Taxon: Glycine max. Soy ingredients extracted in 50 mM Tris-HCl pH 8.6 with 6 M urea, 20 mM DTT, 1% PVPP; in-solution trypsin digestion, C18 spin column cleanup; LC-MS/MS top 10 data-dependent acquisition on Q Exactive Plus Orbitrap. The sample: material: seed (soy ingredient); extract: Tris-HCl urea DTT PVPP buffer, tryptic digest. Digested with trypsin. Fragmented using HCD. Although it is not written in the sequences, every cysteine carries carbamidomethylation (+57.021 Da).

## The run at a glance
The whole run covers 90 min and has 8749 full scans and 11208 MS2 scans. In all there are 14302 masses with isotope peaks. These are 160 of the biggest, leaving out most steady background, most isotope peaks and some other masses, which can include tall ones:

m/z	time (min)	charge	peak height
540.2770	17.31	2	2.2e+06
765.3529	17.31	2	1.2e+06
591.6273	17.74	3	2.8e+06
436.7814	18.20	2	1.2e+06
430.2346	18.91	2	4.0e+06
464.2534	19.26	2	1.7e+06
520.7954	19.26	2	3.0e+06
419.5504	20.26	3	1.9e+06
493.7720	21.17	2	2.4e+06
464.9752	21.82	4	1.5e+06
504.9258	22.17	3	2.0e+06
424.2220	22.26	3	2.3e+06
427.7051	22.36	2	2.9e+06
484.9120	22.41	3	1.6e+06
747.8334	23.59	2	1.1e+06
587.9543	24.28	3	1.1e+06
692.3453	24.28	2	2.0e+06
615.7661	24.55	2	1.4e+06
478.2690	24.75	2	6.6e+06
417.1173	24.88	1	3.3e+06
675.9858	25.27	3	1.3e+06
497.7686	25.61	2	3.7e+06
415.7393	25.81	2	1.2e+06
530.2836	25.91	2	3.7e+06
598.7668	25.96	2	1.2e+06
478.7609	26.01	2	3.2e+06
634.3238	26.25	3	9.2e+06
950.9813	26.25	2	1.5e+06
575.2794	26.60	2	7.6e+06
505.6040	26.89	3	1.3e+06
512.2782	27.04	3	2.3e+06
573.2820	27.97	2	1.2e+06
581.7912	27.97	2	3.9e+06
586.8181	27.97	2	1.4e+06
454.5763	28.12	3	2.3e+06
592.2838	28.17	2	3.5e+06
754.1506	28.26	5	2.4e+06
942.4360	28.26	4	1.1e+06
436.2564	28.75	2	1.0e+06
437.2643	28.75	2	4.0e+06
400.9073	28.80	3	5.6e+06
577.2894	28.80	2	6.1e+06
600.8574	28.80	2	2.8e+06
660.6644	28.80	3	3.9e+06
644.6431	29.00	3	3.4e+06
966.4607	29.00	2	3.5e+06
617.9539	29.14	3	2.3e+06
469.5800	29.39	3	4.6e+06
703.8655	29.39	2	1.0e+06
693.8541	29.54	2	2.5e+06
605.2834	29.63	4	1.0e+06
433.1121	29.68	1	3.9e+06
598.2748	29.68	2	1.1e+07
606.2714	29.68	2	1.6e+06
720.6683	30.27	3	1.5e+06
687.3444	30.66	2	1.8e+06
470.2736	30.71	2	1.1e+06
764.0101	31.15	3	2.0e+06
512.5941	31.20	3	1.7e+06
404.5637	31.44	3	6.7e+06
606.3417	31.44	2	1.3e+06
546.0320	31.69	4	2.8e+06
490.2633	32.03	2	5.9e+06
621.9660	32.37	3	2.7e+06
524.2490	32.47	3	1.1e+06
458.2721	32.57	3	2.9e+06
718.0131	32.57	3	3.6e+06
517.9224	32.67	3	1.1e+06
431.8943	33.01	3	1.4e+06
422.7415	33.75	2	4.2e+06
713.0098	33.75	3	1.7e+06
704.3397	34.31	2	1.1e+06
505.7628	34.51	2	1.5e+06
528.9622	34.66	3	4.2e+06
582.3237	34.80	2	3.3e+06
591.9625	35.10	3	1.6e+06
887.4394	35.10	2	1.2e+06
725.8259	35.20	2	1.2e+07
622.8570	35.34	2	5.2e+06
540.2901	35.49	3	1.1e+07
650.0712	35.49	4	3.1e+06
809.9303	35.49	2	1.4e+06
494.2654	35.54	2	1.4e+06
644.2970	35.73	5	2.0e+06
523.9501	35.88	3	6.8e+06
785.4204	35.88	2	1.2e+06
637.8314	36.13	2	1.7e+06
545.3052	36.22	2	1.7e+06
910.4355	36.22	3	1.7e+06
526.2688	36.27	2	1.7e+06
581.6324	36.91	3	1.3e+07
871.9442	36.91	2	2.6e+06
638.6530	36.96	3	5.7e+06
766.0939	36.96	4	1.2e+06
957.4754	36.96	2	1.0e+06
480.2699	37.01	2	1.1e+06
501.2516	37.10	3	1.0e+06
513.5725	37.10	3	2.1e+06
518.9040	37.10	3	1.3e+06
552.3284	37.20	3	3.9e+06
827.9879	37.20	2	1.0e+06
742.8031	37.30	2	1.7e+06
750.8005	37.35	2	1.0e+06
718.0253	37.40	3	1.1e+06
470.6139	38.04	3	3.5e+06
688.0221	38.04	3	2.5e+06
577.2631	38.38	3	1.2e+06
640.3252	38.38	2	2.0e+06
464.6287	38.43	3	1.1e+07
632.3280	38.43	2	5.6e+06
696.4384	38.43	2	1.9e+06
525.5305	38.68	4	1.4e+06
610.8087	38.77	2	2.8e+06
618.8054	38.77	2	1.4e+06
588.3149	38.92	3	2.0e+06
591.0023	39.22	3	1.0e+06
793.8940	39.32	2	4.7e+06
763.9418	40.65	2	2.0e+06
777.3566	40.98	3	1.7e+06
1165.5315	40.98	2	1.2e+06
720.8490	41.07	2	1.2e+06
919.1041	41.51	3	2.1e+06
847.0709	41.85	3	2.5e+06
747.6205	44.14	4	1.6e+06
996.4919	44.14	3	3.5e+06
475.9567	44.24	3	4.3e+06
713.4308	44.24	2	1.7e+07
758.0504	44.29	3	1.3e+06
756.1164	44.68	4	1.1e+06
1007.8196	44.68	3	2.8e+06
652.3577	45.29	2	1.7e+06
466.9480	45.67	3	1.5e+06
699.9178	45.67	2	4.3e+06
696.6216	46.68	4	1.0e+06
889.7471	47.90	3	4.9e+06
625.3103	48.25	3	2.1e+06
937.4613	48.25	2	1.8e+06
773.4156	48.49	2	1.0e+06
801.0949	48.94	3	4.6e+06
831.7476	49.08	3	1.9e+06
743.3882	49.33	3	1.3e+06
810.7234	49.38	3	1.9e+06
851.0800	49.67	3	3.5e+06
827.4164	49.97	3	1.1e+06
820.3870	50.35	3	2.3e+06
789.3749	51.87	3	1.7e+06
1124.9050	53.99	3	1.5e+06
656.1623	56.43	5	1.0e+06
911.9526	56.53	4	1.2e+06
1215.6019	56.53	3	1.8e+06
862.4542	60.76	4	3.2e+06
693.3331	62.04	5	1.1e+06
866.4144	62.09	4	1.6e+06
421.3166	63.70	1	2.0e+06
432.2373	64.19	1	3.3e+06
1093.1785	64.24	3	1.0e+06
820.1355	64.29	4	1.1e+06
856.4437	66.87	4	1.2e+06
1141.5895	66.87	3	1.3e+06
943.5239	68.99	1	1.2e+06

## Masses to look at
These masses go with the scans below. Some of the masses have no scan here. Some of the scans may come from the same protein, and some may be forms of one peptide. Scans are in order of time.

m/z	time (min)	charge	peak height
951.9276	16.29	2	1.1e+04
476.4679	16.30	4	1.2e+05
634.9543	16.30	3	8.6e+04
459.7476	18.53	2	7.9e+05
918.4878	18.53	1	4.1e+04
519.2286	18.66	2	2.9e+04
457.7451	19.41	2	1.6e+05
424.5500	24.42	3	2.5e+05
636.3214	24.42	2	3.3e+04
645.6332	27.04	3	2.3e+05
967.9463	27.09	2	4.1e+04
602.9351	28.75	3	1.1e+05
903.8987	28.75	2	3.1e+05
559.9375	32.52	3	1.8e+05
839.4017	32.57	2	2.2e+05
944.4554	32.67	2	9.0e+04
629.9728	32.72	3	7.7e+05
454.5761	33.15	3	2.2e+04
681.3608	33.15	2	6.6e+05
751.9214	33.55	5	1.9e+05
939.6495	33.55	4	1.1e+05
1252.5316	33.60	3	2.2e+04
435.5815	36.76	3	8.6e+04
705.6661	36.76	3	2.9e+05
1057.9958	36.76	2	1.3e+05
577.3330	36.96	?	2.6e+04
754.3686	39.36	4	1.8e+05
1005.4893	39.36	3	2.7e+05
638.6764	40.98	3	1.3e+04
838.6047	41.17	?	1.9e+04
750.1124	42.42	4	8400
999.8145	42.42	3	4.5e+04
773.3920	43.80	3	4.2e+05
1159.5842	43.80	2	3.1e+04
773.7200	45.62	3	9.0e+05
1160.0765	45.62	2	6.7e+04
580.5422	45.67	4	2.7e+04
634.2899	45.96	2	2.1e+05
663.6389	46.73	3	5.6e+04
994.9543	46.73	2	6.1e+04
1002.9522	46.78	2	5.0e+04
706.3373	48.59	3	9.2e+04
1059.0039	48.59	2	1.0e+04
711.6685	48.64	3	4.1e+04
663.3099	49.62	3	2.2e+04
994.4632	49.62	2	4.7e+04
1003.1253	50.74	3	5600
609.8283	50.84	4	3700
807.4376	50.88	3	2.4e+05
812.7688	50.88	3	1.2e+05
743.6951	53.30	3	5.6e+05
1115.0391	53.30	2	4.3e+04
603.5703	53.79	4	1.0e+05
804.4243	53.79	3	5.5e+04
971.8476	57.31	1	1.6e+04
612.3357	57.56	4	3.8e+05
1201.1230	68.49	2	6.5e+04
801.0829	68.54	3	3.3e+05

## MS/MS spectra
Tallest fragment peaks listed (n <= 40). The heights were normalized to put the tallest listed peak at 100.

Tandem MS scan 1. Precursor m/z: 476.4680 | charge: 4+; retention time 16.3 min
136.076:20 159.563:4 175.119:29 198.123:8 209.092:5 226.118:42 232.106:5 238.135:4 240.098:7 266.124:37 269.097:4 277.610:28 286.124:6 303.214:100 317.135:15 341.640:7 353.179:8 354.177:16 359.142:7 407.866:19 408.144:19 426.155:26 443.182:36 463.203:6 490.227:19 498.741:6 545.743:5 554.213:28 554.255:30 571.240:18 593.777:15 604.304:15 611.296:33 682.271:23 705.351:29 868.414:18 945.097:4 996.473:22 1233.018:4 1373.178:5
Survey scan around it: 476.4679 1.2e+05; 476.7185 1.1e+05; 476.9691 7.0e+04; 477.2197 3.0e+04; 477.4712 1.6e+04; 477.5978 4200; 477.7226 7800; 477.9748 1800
Peak labels: y1 at 175.119, y2 at 303.214, y4++ at 238.135, y5 at 604.304, y6 at 705.351, y6++ at 353.179, y7 at 868.414, y8 at 996.473, y8++ at 498.741, y10++ at 611.296, y10+++ at 407.866, b2 at 266.124, b3 at 426.155, b4 at 554.213, b4++ at 277.610, b5 at 682.271, b5++ at 341.640, y8-NH3++ at 490.227, y9-NH3++ at 554.255, b3-H2O at 408.144, b4-NH3++ at 269.097, int QP-CO at 198.123, int QP at 226.118, int QQP at 354.177, imm. Y at 136.076
Best candidate: HQCQQPQQYTEGDKR - 0.99

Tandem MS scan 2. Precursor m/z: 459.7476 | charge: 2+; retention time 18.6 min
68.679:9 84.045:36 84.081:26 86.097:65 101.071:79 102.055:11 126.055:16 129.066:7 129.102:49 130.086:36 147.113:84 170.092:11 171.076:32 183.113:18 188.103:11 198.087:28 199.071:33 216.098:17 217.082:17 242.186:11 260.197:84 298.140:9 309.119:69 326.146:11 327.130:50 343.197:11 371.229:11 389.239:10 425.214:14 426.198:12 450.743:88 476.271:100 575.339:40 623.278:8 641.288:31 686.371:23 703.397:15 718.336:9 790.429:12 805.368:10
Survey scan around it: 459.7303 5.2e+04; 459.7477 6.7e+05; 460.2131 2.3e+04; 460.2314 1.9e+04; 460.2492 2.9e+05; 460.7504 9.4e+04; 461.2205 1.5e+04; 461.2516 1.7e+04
Peak labels: y1 at 147.113, y2 at 260.197, y3 at 389.239, y4 at 476.271, y5 at 575.339, y6 at 703.397, y7 at 790.429, b2 at 216.098, y1-H2O at 129.102, y1-NH3 at 130.086, y2-H2O at 242.186, y3-H2O at 371.229, y6-NH3 at 686.371, y6-H2O++ at 343.197, b2-H2O at 198.087, b2-NH3 at 199.071, b3-H2O at 326.146, b3-NH3 at 327.130, b4-H2O at 425.214, b4-NH3 at 426.198, b6-H2O at 641.288, a1 at 101.071, a2 at 188.103, prec-H2O++ at 450.743, int SE at 217.082, imm. E-H2O at 84.045, imm. K-NH3 at 84.081, imm. L/I at 86.097, imm. E at 102.055
Best candidate: QSQVSELK - 0.99

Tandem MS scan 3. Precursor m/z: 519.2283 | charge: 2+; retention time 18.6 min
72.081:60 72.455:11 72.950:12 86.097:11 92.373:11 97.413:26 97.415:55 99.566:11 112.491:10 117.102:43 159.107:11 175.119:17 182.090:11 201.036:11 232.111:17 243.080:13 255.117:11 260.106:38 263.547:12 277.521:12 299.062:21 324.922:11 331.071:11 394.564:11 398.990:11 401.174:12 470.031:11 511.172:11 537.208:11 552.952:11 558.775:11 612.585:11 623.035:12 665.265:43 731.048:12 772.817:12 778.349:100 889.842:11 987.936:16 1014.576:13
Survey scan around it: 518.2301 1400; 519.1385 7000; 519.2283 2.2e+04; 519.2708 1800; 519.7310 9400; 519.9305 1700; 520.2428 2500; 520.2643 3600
Peak labels: y1 at 175.119, y4 at 537.208, y5 at 665.265, y6 at 778.349, b2 at 260.106, a2 at 232.111, imm. V at 72.081, imm. L/I at 86.097
Best candidate: VCLQSCDR - 0.99

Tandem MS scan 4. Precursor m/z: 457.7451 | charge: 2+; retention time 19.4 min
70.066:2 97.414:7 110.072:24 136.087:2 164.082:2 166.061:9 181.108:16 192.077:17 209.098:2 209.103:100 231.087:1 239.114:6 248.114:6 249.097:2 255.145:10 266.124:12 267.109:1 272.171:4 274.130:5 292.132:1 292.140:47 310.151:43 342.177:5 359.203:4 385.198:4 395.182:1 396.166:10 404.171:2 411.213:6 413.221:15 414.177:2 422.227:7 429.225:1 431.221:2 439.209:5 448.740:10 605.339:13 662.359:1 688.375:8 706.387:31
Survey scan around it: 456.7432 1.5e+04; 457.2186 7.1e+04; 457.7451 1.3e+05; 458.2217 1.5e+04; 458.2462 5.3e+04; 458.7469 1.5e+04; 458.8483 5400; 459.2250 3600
Peak labels: y2 at 272.171, y3 at 359.203, y5 at 605.339, y6 at 706.387, y7++ at 422.227, b2 at 209.103, b3 at 310.151, y2-NH3 at 255.145, y3-NH3 at 342.177, y6-H2O at 688.375, y7-H2O++ at 413.221, b3-H2O at 292.140, b4-H2O at 439.209, a2 at 181.108, prec-H2O++ at 448.740, int HT at 239.114, imm. P at 70.066, imm. H at 110.072
Best candidate: AHTFVSPR - 0.99

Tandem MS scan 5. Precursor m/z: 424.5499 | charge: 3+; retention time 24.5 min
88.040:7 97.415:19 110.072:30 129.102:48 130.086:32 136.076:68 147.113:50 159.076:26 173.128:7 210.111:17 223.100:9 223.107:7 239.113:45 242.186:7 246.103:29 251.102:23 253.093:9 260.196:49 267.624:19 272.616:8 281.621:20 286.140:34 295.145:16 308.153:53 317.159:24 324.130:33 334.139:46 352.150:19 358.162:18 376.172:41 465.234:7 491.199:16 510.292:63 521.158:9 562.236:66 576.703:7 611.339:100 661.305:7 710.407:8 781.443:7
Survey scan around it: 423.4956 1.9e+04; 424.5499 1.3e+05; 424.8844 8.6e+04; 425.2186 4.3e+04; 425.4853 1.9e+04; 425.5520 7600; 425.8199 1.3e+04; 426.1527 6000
Peak labels: y1 at 147.113, y2 at 260.196, y4 at 510.292, y5 at 611.339, y6 at 710.407, y7 at 781.443, b2 at 239.113, b3 at 376.172, b4 at 491.199, b4++ at 246.103, b5 at 562.236, b5++ at 281.621, b6 at 661.305, y1-H2O at 129.102, y1-NH3 at 130.086, y2-H2O at 242.186, b3-H2O at 358.162, b5-H2O++ at 272.616, int SY-CO at 223.107, int SY at 251.102, int HN(deam) at 253.093, int N(deam)AV at 286.140, int HN(deam)A at 324.130, int TSY-H2O at 334.139, int TSY at 352.150, int TSYL at 465.234, imm. H at 110.072, imm. Y at 136.076
Best candidate: THHN(deam)AVTSYLK - 0.99

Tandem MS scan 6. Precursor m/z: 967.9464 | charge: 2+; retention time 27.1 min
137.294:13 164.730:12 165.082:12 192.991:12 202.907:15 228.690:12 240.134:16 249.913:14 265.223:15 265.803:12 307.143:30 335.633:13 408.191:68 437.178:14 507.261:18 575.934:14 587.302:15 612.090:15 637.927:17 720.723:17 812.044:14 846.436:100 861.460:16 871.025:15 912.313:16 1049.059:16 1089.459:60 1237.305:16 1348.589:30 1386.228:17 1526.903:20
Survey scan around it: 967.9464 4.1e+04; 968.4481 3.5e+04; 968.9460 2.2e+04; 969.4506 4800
Peak labels: y2 at 307.143, y3 at 408.191, y4 at 507.261, y7 at 846.436, y11 at 1348.589, b5 at 587.302, b9 at 1089.459, b2-H2O at 240.134
Best candidate: KETEVEEEDPELVTCK - 0.90

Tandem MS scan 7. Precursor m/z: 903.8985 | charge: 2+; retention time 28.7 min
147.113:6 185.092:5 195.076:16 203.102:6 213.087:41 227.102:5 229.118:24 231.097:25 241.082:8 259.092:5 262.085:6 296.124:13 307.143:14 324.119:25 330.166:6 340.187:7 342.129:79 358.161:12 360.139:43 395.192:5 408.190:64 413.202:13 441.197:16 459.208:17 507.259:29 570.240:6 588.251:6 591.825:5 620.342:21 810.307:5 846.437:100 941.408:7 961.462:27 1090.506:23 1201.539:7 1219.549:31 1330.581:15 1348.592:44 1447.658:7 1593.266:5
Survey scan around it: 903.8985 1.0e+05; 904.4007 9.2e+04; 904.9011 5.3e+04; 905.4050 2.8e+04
Compared with scan 6, this peptide measures about 128.10 Da lighter. Recurring here: that scan's y2, y3, y4, y7 and y11. Moved by the same mass: that scan's b5 to 459.208 (b4 here).
Peak labels: y1 at 147.113, y2 at 307.143, y3 at 408.190, y4 at 507.259, y5 at 620.342, y7 at 846.437, y8 at 961.462, y9 at 1090.506, y10 at 1219.549, y11 at 1348.592, y12 at 1447.658, b2 at 231.097, b3 at 360.139, b4 at 459.208, b5 at 588.251, y10-H2O at 1201.539, y11-H2O at 1330.581, b2-H2O at 213.087, b3-H2O at 342.129, b4-H2O at 441.197, b5-H2O at 570.240, a2 at 203.102, int PE at 227.102, int EV at 229.118, int EE-H2O at 241.082, int EE at 259.092, int TC at 262.085, int TEV at 330.166, int PEL at 340.187, int EVE at 358.161
Best candidate: ETEVEEEDPELVTCK - 0.99

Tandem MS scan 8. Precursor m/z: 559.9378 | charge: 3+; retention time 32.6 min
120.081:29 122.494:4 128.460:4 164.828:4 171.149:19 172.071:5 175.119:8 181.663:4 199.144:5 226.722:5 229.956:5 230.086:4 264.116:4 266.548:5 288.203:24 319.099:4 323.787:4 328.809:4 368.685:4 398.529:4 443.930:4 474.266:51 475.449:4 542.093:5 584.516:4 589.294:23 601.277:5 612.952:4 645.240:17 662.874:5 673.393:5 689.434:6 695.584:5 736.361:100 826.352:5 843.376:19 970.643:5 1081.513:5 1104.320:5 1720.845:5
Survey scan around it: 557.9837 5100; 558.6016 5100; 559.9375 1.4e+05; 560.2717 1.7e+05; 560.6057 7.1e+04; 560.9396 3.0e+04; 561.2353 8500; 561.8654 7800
Peak labels: y1 at 175.119, y2 at 288.203, y4 at 474.266, y5 at 589.294, y6 at 736.361, y6++ at 368.685, b2 at 199.144, b5 at 601.277, b8 at 843.376, b8-NH3 at 826.352, a2 at 171.149, int GN at 172.071, imm. F at 120.081
Best candidate: VVNCQGNAVFDGELR - 0.99

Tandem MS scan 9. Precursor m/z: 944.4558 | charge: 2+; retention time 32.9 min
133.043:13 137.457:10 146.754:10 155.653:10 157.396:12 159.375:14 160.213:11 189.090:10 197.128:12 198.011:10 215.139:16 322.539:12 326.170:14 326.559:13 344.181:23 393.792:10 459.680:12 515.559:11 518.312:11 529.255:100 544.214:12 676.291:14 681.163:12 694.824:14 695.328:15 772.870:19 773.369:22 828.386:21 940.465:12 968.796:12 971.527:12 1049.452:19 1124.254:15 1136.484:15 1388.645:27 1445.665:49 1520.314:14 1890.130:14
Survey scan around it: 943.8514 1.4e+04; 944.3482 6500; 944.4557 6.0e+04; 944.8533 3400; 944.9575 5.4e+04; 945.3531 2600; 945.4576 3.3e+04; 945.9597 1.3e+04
Peak labels: y11 at 1388.645, y11++ at 694.824, y12 at 1445.665, y13++ at 772.870, b2 at 215.139, b3 at 344.181, y14-H2O++ at 828.386, b2-H2O at 197.128, b3-H2O at 326.170, y11++ M+1 at 695.328, y13++ M+1 at 773.369
Best candidate: LTEVGPDDDEKSWLQR - 0.90

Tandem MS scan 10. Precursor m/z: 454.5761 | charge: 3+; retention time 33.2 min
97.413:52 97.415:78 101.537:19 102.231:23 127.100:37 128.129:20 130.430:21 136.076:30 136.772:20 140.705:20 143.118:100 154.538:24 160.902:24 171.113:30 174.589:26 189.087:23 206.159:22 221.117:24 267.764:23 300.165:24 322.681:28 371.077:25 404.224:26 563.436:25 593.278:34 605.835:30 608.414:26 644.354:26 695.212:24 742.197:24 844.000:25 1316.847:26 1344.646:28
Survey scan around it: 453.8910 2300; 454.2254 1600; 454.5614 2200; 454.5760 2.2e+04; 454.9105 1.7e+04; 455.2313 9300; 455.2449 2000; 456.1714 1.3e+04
Peak labels: y5 at 593.278, b2 at 171.113, a2 at 143.118
Best candidate: AVLGLVSESETEK - 0.50

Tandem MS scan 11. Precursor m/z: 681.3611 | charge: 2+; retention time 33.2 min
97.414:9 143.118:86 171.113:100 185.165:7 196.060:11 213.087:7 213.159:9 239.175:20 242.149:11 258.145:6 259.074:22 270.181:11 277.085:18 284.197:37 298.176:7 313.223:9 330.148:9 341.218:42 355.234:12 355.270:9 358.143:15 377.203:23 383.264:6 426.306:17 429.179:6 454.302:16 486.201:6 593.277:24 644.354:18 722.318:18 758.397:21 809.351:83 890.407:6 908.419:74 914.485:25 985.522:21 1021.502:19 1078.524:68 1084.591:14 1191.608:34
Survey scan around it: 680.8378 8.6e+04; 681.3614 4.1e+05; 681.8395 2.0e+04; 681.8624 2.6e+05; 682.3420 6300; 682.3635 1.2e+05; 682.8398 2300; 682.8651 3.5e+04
Peak labels: y3 at 377.203, y5 at 593.277, y6 at 722.318, y7 at 809.351, y8 at 908.419, y9 at 1021.502, y10 at 1078.524, y11 at 1191.608, b2 at 171.113, b3 at 284.197, b4 at 341.218, b5 at 454.302, b10 at 985.522, y2-H2O at 258.145, y8-H2O at 890.407, a2 at 143.118, a4 at 313.223, a5 at 426.306, int VL-CO at 185.165, int VL at 213.159, int VLG at 270.181, int VLGL at 383.264
Best candidate: AVLGLVSESETEK - 0.99
Further peaks fit a co-eluting peptide: EM(ox)VAGVNPCVIR (2+, m/z 680.84): b2 at 277.085, y5 at 644.354, y6 at 758.397, y8 at 914.485, y10 at 1084.591

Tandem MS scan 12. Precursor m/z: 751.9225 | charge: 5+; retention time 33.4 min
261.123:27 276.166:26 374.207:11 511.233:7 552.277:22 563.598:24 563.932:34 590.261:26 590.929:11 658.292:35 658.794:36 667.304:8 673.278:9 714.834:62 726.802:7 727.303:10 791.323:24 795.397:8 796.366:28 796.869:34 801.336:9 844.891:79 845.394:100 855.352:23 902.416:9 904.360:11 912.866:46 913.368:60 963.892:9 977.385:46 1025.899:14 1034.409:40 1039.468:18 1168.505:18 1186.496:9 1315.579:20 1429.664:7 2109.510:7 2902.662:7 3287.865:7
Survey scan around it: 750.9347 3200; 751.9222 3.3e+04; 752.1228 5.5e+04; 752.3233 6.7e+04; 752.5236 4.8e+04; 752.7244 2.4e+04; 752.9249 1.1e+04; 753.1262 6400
Peak labels: y2 at 276.166, y4 at 552.277, y5 at 667.304, y6 at 795.397, y8 at 1039.468, y9 at 1168.505, y10 at 1315.579, y10++ at 658.292, y11++ at 714.834, y12++ at 796.366, y13++ at 844.891, y13+++ at 563.598, b5 at 673.278, b6 at 801.336, b9 at 1186.496, b11++ at 726.802, b12++ at 791.323, b13++ at 855.352, b14++ at 912.866, b15++ at 977.385, b16++ at 1034.409, y8-H2O++ at 511.233, b14-NH3++ at 904.360, b16-NH3++ at 1025.899, int PY at 261.123, int PYI at 374.207, y13+++ M+1 at 563.932, y10++ M+1 at 658.794, b11++ M+1 at 727.303, y12++ M+1 at 796.869, y13++ M+1 at 845.394, b14++ M+1 at 913.368
Best candidate: EREEEQQEQHEEQDENPYIFEEDKDFETR - 0.99

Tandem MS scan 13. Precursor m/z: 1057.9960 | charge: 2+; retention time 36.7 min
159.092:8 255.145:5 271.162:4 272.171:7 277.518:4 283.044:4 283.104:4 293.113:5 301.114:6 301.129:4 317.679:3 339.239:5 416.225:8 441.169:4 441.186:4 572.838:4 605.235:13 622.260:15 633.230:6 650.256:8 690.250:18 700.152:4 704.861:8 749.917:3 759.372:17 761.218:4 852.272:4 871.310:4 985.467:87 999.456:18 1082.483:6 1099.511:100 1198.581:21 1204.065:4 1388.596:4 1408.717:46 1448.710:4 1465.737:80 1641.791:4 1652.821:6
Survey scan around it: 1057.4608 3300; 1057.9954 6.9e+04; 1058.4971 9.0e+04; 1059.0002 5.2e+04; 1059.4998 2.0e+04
Peak labels: y2 at 272.171, y4 at 416.225, y7 at 759.372, y9 at 985.467, y10 at 1099.511, y11 at 1198.581, y13 at 1408.717, y13++ at 704.861, y14 at 1465.737, b2 at 293.113, b5 at 650.256, y2-NH3 at 255.145, y10-NH3 at 1082.483, y14-NH3 at 1448.710, b5-NH3 at 633.230, b6-NH3 at 690.250, b9-NH3 at 999.456, a5 at 622.260, int EGN-H2O at 283.104, int EGN at 301.114, int NW at 301.129, imm. W at 159.092
Best candidate: YEGNWGPLVNPESQQGSPR - 0.99

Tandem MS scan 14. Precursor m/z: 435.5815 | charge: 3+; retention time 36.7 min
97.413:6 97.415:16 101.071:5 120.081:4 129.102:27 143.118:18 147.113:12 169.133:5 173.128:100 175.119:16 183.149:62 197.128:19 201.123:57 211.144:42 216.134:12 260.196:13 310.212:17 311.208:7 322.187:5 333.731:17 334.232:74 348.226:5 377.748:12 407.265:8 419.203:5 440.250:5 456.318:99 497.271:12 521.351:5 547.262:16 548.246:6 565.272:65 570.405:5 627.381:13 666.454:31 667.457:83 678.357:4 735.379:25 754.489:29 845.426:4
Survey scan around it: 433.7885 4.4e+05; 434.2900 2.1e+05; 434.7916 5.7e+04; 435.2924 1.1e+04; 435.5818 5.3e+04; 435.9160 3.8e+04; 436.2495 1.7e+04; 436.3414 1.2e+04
Peak labels: y1 at 175.119, y2 at 322.187, y4 at 565.272, y5 at 678.357, y6 at 735.379, b2 at 216.134, b6 at 627.381, y3-NH3 at 419.203, y4-H2O at 547.262, y4-NH3 at 548.246, y7-H2O at 845.426, b3-H2O at 311.208, imm. Q at 101.071, imm. F at 120.081
Best candidate: SKLLQGIENFR - 0.99

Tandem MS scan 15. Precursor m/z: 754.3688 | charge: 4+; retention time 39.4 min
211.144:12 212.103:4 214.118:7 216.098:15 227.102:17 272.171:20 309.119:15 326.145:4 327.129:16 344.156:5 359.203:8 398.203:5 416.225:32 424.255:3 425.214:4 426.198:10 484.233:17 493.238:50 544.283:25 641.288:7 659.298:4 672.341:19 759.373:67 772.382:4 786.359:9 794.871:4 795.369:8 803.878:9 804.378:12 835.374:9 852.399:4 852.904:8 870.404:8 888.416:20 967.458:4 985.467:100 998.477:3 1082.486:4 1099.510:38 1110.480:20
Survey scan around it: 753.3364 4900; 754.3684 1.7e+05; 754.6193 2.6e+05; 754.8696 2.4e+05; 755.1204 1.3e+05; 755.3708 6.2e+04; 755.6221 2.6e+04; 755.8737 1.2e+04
Against scan 13, the neutral mass is about 899.47 Da heavier. The peaks in common include scan 13's y2, y4, y7, y9 and y10.
Peak labels: y2 at 272.171, y3 at 359.203, y4 at 416.225, y5 at 544.283, y6 at 672.341, y7 at 759.373, y8 at 888.416, y9 at 985.467, y9++ at 493.238, y10 at 1099.510, b2 at 216.098, b3 at 344.156, b6 at 659.298, b7 at 772.382, b14++ at 803.878, b15++ at 852.399, y8-H2O at 870.404, y9-H2O at 967.458, y9-H2O++ at 484.233, y10-NH3 at 1082.486, b3-H2O at 326.145, b3-NH3 at 327.129, b4-H2O at 425.214, b4-NH3 at 426.198, b6-H2O at 641.288, b14-H2O++ at 794.871, b14-NH3++ at 795.369, int PL at 211.144, int NP at 212.103, int VN at 214.118, int PE at 227.102, int PLVN at 424.255, b14++ M+1 at 804.378
Best candidate: QSQVSELKYEGNWGPLVNPESQQGSPR - 0.99

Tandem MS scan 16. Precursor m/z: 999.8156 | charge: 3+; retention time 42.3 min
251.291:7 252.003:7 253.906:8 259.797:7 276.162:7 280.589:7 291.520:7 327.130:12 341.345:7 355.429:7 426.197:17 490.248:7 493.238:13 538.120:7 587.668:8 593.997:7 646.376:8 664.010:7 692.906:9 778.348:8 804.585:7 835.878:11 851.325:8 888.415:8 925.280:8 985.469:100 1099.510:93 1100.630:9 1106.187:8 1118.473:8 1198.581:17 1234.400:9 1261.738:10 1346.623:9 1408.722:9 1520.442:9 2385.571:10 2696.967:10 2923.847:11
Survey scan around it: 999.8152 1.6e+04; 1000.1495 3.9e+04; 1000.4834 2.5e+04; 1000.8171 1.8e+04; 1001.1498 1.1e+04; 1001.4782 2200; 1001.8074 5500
Against scan 15, this peptide measures about 17.02 Da lighter. Shared peaks include that scan's y8, y9, y9++ and y10. Moved by the same mass: that scan's b3 to 327.130.
Peak labels: y8 at 888.415, y9 at 985.469, y9++ at 493.238, y10 at 1099.510, y11 at 1198.581, y13 at 1408.722, b3 at 327.130, b4 at 426.197, b12 at 1346.623
Best candidate: (pyro)-QSQVSELKYEGNWGPLVNPESQQGSPR - 0.90

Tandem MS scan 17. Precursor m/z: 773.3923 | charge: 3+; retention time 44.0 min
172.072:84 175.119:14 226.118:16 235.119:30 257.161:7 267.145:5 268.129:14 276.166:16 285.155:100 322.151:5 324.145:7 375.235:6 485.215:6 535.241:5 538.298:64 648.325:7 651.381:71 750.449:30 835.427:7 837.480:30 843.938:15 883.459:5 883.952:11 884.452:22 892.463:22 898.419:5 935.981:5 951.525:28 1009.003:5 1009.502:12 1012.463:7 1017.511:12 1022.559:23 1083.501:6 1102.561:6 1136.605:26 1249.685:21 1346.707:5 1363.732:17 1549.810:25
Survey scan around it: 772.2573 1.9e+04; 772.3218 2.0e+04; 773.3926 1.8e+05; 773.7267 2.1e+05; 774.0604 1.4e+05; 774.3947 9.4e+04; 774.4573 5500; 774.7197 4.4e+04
Peak labels: y1 at 175.119, y2 at 276.166, y3 at 375.235, y4 at 538.298, y5 at 651.381, y6 at 750.449, y7 at 837.480, y8 at 951.525, y9 at 1022.559, y10 at 1136.605, y11 at 1249.685, y12 at 1363.732, y13 at 1549.810, y14++ at 843.938, y15++ at 892.463, y16++ at 935.981, y17++ at 1017.511, y19++ at 1102.561, b2 at 172.072, b3 at 285.155, y12-NH3 at 1346.707, y14-NH3++ at 835.427, y15-H2O++ at 883.459, y15-NH3++ at 883.952, y17-NH3++ at 1009.003, b3-H2O at 267.145, b3-NH3 at 268.129, a3 at 257.161, int PH at 235.119, int SPH at 322.151, int HW at 324.145, int YSPH at 485.215, int PHWN at 535.241, int PHWNL at 648.325, y15-NH3++ M+1 at 884.452, y17-NH3++ M+1 at 1009.502
Best candidate: NGIYSPHWNLNANSVIYVTR - 0.99

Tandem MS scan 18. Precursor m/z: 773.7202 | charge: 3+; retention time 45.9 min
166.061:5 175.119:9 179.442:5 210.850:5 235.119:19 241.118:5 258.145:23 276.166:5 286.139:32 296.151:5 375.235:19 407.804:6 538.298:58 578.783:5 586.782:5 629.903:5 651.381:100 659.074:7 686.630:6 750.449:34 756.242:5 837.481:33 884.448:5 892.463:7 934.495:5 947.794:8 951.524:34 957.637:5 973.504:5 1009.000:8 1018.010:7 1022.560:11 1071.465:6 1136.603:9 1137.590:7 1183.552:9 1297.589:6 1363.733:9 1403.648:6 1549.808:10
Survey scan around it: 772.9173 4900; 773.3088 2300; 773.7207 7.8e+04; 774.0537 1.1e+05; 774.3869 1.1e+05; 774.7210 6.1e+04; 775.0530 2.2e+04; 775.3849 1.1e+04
Compared with scan 17, the neutral mass is about 0.98 Da heavier. Recurring here: that scan's y6, y7, y8, y9, y10, y12, y13 and y15++. Shifted by that mass: scan 17's b3 to 286.139.
Peak labels: y1 at 175.119, y2 at 276.166, y3 at 375.235, y4 at 538.298, y5 at 651.381, y6 at 750.449, y7 at 837.481, y8 at 951.524, y9 at 1022.560, y10 at 1136.603, y12 at 1363.733, y13 at 1549.808, y15++ at 892.463, b3 at 286.139, b10 at 1183.552, b11 at 1297.589, y8-NH3 at 934.495, y17-NH3++ at 1009.000, a3 at 258.145, int PH at 235.119
Best candidate: N(deam)GIYSPHWNLNANSVIYVTR - 0.95

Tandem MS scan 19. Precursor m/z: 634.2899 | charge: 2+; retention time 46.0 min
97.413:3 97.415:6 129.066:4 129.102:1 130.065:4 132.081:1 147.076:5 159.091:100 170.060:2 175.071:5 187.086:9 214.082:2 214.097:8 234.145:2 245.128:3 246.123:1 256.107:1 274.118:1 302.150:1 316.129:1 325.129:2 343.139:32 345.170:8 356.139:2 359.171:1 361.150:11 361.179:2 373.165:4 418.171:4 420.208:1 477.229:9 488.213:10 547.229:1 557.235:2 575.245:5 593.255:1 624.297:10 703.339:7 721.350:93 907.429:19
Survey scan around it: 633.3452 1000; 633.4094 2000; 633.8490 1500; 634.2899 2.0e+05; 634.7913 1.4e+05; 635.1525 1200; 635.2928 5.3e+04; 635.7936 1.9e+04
Peak labels: y2 at 234.145, y4 at 420.208, y5 at 477.229, y6 at 624.297, y7 at 721.350, y7++ at 361.179, y8 at 907.429, b2 at 175.071, b3 at 361.150, b4 at 547.229, y1-H2O at 129.102, y7-H2O at 703.339, b3-H2O at 343.139, a2 at 147.076, int PF at 245.128, int SW-CO at 246.123, int SW-H2O at 256.107, int SW at 274.118, int PFG at 302.150, int WW-CO at 345.170, int PFGG at 359.171, int WW at 373.165, int PFGGE at 488.213, int PFGGES at 575.245, imm. W at 159.091
Best candidate: SSWWPFGGESK - 0.99

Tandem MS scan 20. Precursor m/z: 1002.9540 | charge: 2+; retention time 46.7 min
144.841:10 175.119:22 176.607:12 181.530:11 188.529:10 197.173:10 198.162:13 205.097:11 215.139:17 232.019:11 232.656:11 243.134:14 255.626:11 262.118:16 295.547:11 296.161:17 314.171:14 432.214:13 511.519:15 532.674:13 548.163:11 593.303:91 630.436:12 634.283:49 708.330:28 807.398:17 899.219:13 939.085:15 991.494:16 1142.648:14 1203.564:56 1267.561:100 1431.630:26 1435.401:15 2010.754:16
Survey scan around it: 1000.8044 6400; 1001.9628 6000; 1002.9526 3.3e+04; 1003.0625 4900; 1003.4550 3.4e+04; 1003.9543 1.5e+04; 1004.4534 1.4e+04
Peak labels: y1 at 175.119, y5 at 593.303, y6 at 708.330, y7 at 807.398, y11 at 1267.561, y11++ at 634.283, b2 at 243.134, b3 at 314.171, y11-CH4SO at 1203.564, b3-H2O at 296.161, a2 at 215.139, int FN at 262.118
Best candidate: ELAFNYPSEM(ox)VN(deam)GVFDR - 0.90

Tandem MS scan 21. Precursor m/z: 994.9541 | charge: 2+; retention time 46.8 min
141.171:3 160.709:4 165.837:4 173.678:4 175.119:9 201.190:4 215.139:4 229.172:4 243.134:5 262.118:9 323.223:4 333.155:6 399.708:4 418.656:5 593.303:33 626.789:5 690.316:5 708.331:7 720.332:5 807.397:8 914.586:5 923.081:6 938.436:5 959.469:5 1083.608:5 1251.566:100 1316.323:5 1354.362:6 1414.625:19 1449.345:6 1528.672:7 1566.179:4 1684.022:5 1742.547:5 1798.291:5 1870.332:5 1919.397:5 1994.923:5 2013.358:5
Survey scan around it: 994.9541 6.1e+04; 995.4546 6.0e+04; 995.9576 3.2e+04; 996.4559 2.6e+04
Compared with scan 20, the neutral mass is about 16.00 Da lighter. The peaks in common include scan 20's b2, y1, y5, y6 and y7. Shifted by that mass: scan 20's y11 to 1251.566.
Peak labels: y1 at 175.119, y5 at 593.303, y6 at 708.331, y7 at 807.397, y8 at 938.436, y11 at 1251.566, y12 at 1414.625, y13 at 1528.672, b2 at 243.134, y6-H2O at 690.316, b6-H2O at 720.332, a2 at 215.139, int FN at 262.118, int AFN at 333.155
Best candidate: ELAFNYPSEMVN(deam)GVFDR - 0.99

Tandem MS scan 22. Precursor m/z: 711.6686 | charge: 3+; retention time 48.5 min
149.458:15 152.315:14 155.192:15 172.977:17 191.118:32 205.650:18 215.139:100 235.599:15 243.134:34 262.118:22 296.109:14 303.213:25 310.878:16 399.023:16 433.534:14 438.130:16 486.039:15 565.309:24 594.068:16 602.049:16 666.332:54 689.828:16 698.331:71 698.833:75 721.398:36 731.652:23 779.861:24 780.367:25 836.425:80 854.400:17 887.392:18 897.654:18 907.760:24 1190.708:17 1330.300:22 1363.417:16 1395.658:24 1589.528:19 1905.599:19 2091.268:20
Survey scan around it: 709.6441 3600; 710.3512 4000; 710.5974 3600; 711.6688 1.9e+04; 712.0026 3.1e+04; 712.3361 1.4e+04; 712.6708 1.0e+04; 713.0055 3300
Compared with scan 20, the neutral mass is about 128.09 Da heavier. The peaks in common include scan 20's b2. Shifted by that mass, divided by the ion's charge: scan 20's y1 to 303.213 (y2 here), y5 to 721.398 (y6 here), y6 to 836.425 (y7 here), y11 to 1395.658 (y12 here), y11++ to 698.331 (y12++ here).
Peak labels: y2 at 303.213, y4 at 565.309, y6 at 721.398, y7 at 836.425, y12 at 1395.658, y12++ at 698.331, y13++ at 779.861, b2 at 243.134, y12-CH4SO++ at 666.332, a2 at 215.139, int FN at 262.118, y12++ M+1 at 698.833, y13++ M+1 at 780.367
Best candidate: ELAFNYPSEM(ox)VN(deam)GVFDRK - 0.90

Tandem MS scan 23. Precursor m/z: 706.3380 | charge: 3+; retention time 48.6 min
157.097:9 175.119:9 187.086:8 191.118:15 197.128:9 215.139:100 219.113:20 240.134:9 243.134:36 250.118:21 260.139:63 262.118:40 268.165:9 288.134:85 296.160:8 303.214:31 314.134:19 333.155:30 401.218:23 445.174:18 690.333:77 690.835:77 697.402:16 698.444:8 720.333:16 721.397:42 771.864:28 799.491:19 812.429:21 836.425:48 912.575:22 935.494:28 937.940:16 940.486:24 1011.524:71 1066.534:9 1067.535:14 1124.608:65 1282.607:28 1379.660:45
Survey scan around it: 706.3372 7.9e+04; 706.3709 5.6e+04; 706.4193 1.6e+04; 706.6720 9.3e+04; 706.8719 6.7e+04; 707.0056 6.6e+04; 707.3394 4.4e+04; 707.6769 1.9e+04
Compared with scan 22, the neutral mass is about 15.99 Da lighter. The peaks in common include scan 22's b2, y2, y6 and y7. Moved by the same mass, divided by the ion's charge: scan 22's y12 to 1379.660, y12++ to 690.333, y13++ to 771.864.
Peak labels: y2 at 303.214, y6 at 721.397, y7 at 836.425, y8 at 935.494, y9 at 1066.534, y11 at 1282.607, y12 at 1379.660, y12++ at 690.333, y13++ at 771.864, y16++ at 937.940, b2 at 243.134, y3-NH3 at 401.218, b3-H2O at 296.160, b6-H2O at 720.333, a2 at 215.139, int GV at 157.097, int AF-CO at 191.118, int AF at 219.113, int FN at 262.118, int PSE at 314.134, int AFN at 333.155, int PSEM at 445.174, y12++ M+1 at 690.835
Best candidate: ELAFNYPSEMVN(deam)GVFDRK - 0.99

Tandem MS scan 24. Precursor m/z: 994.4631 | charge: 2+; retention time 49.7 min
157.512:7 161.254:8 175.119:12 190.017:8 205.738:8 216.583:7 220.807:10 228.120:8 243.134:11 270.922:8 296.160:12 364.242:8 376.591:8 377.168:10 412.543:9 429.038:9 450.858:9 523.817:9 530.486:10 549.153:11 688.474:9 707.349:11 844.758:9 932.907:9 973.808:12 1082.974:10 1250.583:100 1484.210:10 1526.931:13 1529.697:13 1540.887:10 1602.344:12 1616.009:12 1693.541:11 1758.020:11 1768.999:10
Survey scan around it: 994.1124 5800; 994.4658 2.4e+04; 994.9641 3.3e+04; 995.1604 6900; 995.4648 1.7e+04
Relative to scan 21, the neutral mass is about 0.98 Da lighter. Recurring here: scan 21's b2 and y1. Shifted by that mass: scan 21's y6 to 707.349, y11 to 1250.583.
Peak labels: y1 at 175.119, y6 at 707.349, y11 at 1250.583, b2 at 243.134, b3-H2O at 296.160
Best candidate: ELAFNYPSEMVNGVFDR - 0.90

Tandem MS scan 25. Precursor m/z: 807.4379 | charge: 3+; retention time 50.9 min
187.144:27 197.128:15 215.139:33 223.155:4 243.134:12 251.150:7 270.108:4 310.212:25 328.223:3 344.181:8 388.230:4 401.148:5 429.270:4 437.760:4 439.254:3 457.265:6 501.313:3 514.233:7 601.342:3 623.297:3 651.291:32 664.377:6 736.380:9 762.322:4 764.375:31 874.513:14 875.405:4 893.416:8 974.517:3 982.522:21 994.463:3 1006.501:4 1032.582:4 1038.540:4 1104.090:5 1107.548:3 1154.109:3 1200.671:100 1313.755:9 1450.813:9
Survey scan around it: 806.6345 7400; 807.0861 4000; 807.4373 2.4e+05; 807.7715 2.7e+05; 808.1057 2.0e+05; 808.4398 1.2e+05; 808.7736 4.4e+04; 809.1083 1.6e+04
Peak labels: y3 at 388.230, y4 at 501.313, y5 at 664.377, y7 at 874.513, y7++ at 437.760, y9 at 1032.582, y11 at 1200.671, y12 at 1313.755, y13 at 1450.813, y18++ at 982.522, y21++ at 1154.109, b2 at 215.139, b3 at 328.223, b4 at 457.265, b10 at 1107.548, y19-NH3++ at 1038.540, b2-H2O at 197.128, b3-H2O at 310.212, b4-H2O at 439.254, a2 at 187.144, a4 at 429.270, int IH-CO at 223.155, int LE at 243.134, int IH at 251.150, int PGD at 270.108, int TLE at 344.181, int PGDM at 401.148, int PGDMI at 514.233, int PGDMIH at 651.291
Best candidate: ITLEPGDMIHIPAGTPLYIVNR - 0.99

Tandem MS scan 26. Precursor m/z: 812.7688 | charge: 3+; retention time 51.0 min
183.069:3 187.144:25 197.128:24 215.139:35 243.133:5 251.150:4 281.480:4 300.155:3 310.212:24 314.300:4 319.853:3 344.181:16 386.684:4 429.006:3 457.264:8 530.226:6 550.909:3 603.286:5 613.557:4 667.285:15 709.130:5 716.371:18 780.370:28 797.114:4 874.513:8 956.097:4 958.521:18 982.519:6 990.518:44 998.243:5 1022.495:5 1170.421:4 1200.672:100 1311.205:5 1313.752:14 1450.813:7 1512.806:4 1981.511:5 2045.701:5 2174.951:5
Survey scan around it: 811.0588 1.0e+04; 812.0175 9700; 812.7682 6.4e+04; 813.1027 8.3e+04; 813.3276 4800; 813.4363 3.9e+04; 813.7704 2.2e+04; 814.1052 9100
Relative to scan 25, this peptide measures about 15.99 Da heavier. Recurring here: scan 25's b2, b4, y7, y11, y12 and y13. Shifted by that mass, divided by the ion's charge: scan 25's y18++ to 990.518.
Peak labels: y7 at 874.513, y11 at 1200.672, y12 at 1313.752, y13 at 1450.813, y18++ at 990.518, b2 at 215.139, b4 at 457.264, y18-CH4SO++ at 958.521, b2-H2O at 197.128, b3-H2O at 310.212, a2 at 187.144, int LE at 243.133, int IH at 251.150, int TLE at 344.181, int PGDM(ox)I at 530.226, int PGDM(ox)IH at 667.285
Best candidate: ITLEPGDM(ox)IHIPAGTPLYIVNR - 0.85

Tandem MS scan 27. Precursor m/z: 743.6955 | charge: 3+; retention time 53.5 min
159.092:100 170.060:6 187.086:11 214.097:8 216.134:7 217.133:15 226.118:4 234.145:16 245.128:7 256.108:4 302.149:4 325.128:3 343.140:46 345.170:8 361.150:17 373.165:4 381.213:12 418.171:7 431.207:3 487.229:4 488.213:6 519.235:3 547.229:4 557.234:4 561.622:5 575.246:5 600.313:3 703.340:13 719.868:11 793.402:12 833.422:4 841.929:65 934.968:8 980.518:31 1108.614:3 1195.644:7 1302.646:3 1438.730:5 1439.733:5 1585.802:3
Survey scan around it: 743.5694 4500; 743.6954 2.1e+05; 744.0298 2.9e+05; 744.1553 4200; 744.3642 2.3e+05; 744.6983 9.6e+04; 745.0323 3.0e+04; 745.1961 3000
Against scan 19, the neutral mass is about 961.50 Da heavier. Shared peaks include that scan's b3, b4 and y2. Shifted by that mass, divided by the ion's charge: that scan's y5 to 1438.730 (y13 here), y6 to 1585.802 (y14 here), y7++ to 841.929 (y15++ here).
Peak labels: y2 at 234.145, y3 at 381.213, y8 at 980.518, y9 at 1108.614, y10 at 1195.644, y13 at 1438.730, y13++ at 719.868, y14 at 1585.802, y14++ at 793.402, y15++ at 841.929, y16++ at 934.968, b3 at 361.150, b4 at 547.229, y2-H2O at 216.134, y15-NH3++ at 833.422, b3-H2O at 343.140, a4 at 519.235, int PF-CO at 217.133, int PQ at 226.118, int PF at 245.128, int PFG at 302.149, int WW-CO at 345.170, int WW at 373.165, int WPF at 431.207, int PQFN at 487.229, int PFGGE at 488.213, int PFGGES at 575.246, int PQFNI at 600.313, imm. W at 159.092, y13 M+1 at 1439.733
Best candidate: SSWWPFGGESKPQFNIFSK - 0.99

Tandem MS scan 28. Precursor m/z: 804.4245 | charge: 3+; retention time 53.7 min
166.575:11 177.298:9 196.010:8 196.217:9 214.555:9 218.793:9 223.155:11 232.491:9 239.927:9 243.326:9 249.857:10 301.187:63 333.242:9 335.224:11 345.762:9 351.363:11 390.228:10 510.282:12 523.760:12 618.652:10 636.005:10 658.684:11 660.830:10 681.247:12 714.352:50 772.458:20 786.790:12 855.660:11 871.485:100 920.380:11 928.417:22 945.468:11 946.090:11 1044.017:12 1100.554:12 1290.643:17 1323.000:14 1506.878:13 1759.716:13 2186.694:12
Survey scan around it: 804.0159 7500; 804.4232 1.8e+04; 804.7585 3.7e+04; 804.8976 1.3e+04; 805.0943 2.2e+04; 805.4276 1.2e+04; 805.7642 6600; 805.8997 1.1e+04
Peak labels: y3 at 301.187, y9 at 871.485, b9++ at 523.760, b11 at 1290.643, b12++ at 714.352
Best candidate: DENDKLFLAMLHIPVSVSTPGK - 0.60

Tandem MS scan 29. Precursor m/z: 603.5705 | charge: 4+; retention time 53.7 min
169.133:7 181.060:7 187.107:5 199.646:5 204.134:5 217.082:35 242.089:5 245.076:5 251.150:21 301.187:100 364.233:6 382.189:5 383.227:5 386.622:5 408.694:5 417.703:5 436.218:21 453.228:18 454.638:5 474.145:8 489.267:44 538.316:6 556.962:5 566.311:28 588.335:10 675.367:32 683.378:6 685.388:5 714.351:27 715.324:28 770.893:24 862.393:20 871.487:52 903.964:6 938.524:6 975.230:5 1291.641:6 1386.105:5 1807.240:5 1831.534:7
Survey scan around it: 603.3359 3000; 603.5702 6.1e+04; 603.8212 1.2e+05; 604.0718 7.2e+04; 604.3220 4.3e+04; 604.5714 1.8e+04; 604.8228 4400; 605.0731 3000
Peak labels: y2 at 204.134, y3 at 301.187, y5 at 489.267, y6 at 588.335, y7 at 675.367, y9 at 871.487, y13++ at 683.378, b2 at 245.076, b4 at 474.145, b6 at 715.324, b7 at 862.393, b12++ at 714.351, b13++ at 770.893, y2-NH3 at 187.107, b16-NH3++ at 903.964, a2 at 217.082, int LH at 251.150, int LHI at 364.233, int MLH at 382.189, int PVSV at 383.227, int AMLH at 453.228
Best candidate: DENDKLFLAMLHIPVSVSTPGK - 0.99

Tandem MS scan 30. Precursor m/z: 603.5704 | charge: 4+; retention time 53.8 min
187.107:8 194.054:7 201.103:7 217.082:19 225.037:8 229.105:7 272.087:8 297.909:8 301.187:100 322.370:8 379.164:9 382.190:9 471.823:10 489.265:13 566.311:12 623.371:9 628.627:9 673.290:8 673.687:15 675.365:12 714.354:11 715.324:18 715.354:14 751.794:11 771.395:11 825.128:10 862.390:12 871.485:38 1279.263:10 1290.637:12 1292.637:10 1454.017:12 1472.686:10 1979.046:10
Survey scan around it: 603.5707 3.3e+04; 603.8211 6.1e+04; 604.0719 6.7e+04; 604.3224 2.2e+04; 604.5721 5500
Same precursor as scan 29 and at about the same time. Recurring here: scan 29's b6, b7, b12++, y3, y5, y7 and y9.
Peak labels: y3 at 301.187, y5 at 489.265, y7 at 675.365, y9 at 871.485, b6 at 715.324, b7 at 862.390, b11 at 1290.637, b12++ at 714.354, y2-NH3 at 187.107, a2 at 217.082, int MLH at 382.190
Best candidate: DENDKLFLAMLHIPVSVSTPGK - 0.90

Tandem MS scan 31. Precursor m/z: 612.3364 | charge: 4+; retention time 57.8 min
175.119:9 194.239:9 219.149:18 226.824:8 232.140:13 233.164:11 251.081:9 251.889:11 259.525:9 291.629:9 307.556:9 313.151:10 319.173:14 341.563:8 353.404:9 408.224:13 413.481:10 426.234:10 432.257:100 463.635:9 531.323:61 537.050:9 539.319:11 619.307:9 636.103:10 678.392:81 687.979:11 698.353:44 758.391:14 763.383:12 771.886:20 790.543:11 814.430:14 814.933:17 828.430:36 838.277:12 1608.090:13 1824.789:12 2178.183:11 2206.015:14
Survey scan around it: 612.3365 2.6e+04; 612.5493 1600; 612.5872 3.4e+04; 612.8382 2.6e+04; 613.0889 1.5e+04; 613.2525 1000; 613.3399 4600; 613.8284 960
Peak labels: nothing assigned
Best candidate: no peptide assigned

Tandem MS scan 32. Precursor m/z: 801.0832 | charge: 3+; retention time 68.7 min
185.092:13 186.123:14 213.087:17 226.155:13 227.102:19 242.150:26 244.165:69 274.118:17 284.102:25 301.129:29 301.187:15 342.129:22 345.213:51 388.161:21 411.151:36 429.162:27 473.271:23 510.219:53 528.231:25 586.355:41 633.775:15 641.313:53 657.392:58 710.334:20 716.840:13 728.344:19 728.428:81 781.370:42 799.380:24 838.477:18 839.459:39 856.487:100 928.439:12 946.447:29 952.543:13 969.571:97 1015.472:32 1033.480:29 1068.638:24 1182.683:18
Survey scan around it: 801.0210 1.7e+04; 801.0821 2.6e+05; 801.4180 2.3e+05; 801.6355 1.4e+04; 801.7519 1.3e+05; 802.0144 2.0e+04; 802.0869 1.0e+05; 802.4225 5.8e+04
Peak labels: y2 at 244.165, y3 at 345.213, y4 at 473.271, y5 at 586.355, y6 at 657.392, y7 at 728.428, y8 at 856.487, y9 at 969.571, y10 at 1068.638, y11 at 1182.683, b2 at 213.087, b3 at 342.129, b4 at 429.162, b5 at 528.231, b6 at 641.313, b7 at 728.344, b8 at 799.380, b9 at 946.447, b10 at 1033.480, y2-H2O at 226.155, y8-H2O at 838.477, y8-NH3 at 839.459, y9-NH3 at 952.543, b4-H2O at 411.151, b5-H2O at 510.219, b7-H2O at 710.334, b8-H2O at 781.370, b9-H2O at 928.439, b10-H2O at 1015.472, a2 at 185.092, int PE at 227.102, int LQ at 242.150, int SW at 274.118, int WN at 301.129, int SWN at 388.161
Best candidate: DPESVLSAFSWNVLQAALQTPK - 0.98

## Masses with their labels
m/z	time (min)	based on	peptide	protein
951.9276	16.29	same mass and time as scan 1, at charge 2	HQCQQPQQYTEGDKR	a variant or close relative of SBP
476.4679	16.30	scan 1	HQCQQPQQYTEGDKR	a variant or close relative of SBP
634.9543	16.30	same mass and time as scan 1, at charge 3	HQCQQPQQYTEGDKR	a variant or close relative of SBP
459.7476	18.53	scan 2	QSQVSELK	GY4
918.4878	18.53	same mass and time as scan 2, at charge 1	QSQVSELK	GY4
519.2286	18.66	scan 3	VCLQSCDR	SBP
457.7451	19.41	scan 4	AHTFVSPR	SBP
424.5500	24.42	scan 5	THHN(deam)AVTSYLK	GY4
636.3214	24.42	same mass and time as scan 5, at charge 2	THHN(deam)AVTSYLK	GY4
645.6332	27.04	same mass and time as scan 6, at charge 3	KETEVEEEDPELVTCK	SBP
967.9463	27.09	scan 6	KETEVEEEDPELVTCK	SBP
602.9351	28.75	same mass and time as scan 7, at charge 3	ETEVEEEDPELVTCK	SBP
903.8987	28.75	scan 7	ETEVEEEDPELVTCK	SBP
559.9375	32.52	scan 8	VVNCQGNAVFDGELR	GY4 (or a close relative)
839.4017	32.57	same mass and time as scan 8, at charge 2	VVNCQGNAVFDGELR	GY4 (or a close relative)
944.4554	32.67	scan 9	LTEVGPDDDEKSWLQR	SBP
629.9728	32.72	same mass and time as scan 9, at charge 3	LTEVGPDDDEKSWLQR	SBP
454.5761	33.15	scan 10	AVLGLVSESETEK (uncertain)	SBP, if the peptide is right
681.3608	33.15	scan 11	AVLGLVSESETEK	SBP
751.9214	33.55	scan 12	EREEEQQEQHEEQDENPYIFEEDKDFETR	SBP
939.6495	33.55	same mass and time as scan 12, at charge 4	EREEEQQEQHEEQDENPYIFEEDKDFETR	SBP
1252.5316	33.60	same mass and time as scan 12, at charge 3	EREEEQQEQHEEQDENPYIFEEDKDFETR	SBP
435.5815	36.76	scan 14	SKLLQGIENFR	SBP
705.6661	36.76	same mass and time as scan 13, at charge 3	YEGNWGPLVNPESQQGSPR	GY4
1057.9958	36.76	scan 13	YEGNWGPLVNPESQQGSPR	GY4
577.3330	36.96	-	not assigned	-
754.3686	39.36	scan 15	QSQVSELKYEGNWGPLVNPESQQGSPR	GY4
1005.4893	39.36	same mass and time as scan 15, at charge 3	QSQVSELKYEGNWGPLVNPESQQGSPR	GY4
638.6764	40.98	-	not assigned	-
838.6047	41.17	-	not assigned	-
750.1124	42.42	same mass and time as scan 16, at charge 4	(pyro)-QSQVSELKYEGNWGPLVNPESQQGSPR	GY4
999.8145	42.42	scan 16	(pyro)-QSQVSELKYEGNWGPLVNPESQQGSPR	GY4
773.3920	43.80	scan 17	NGIYSPHWNLNANSVIYVTR	GY4
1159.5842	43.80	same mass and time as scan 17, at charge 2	NGIYSPHWNLNANSVIYVTR	GY4
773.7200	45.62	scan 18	N(deam)GIYSPHWNLNANSVIYVTR	GY4
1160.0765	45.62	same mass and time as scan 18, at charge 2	N(deam)GIYSPHWNLNANSVIYVTR	GY4
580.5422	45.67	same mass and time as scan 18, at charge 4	N(deam)GIYSPHWNLNANSVIYVTR	GY4
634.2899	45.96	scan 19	SSWWPFGGESK	SBP
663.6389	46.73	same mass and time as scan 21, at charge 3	ELAFNYPSEMVN(deam)GVFDR	a variant or close relative of SBP
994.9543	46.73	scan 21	ELAFNYPSEMVN(deam)GVFDR	a variant or close relative of SBP
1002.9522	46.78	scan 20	ELAFNYPSEM(ox)VN(deam)GVFDR	a variant or close relative of SBP
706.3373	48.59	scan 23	ELAFNYPSEMVN(deam)GVFDRK	a variant or close relative of SBP
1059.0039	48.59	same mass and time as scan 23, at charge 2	ELAFNYPSEMVN(deam)GVFDRK	a variant or close relative of SBP
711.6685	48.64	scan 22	ELAFNYPSEM(ox)VN(deam)GVFDRK	a variant or close relative of SBP
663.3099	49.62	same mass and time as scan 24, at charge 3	ELAFNYPSEMVNGVFDR	a variant or close relative of SBP
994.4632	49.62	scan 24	ELAFNYPSEMVNGVFDR	a variant or close relative of SBP
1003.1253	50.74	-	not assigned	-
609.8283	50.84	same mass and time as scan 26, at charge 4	ITLEPGDM(ox)IHIPAGTPLYIVNR	SBP
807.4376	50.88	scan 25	ITLEPGDMIHIPAGTPLYIVNR	SBP
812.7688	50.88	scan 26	ITLEPGDM(ox)IHIPAGTPLYIVNR	SBP
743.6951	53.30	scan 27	SSWWPFGGESKPQFNIFSK	SBP
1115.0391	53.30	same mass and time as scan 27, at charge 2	SSWWPFGGESKPQFNIFSK	SBP
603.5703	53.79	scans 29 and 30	DENDKLFLAMLHIPVSVSTPGK	SBP
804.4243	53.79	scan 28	DENDKLFLAMLHIPVSVSTPGK (uncertain)	SBP, if the peptide is right
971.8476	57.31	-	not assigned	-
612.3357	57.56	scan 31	not assigned	-
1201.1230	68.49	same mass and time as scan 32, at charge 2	DPESVLSAFSWNVLQAALQTPK	SBP
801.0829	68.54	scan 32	DPESVLSAFSWNVLQAALQTPK	SBP

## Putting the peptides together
- Scans 1, 3, 4, 6, 7, 9, 11, 12, 14, 19, 20, 21, 22, 23, 24, 25, 26, 27, 29, 30 and 32: 16 peptides of Sucrose-binding protein (SBP, Q04672) or of its close relatives. Scans 10 and 28 may belong here too.
- Scans 2, 5, 8, 13, 15, 16, 17 and 18: 6 peptides of Glycinin G4 (GY4, P02858). These scans cover residues 435-454, 461-475, 504-514 and 533-559 of its 563 residues. 1 of the peptides could also come from a close relative.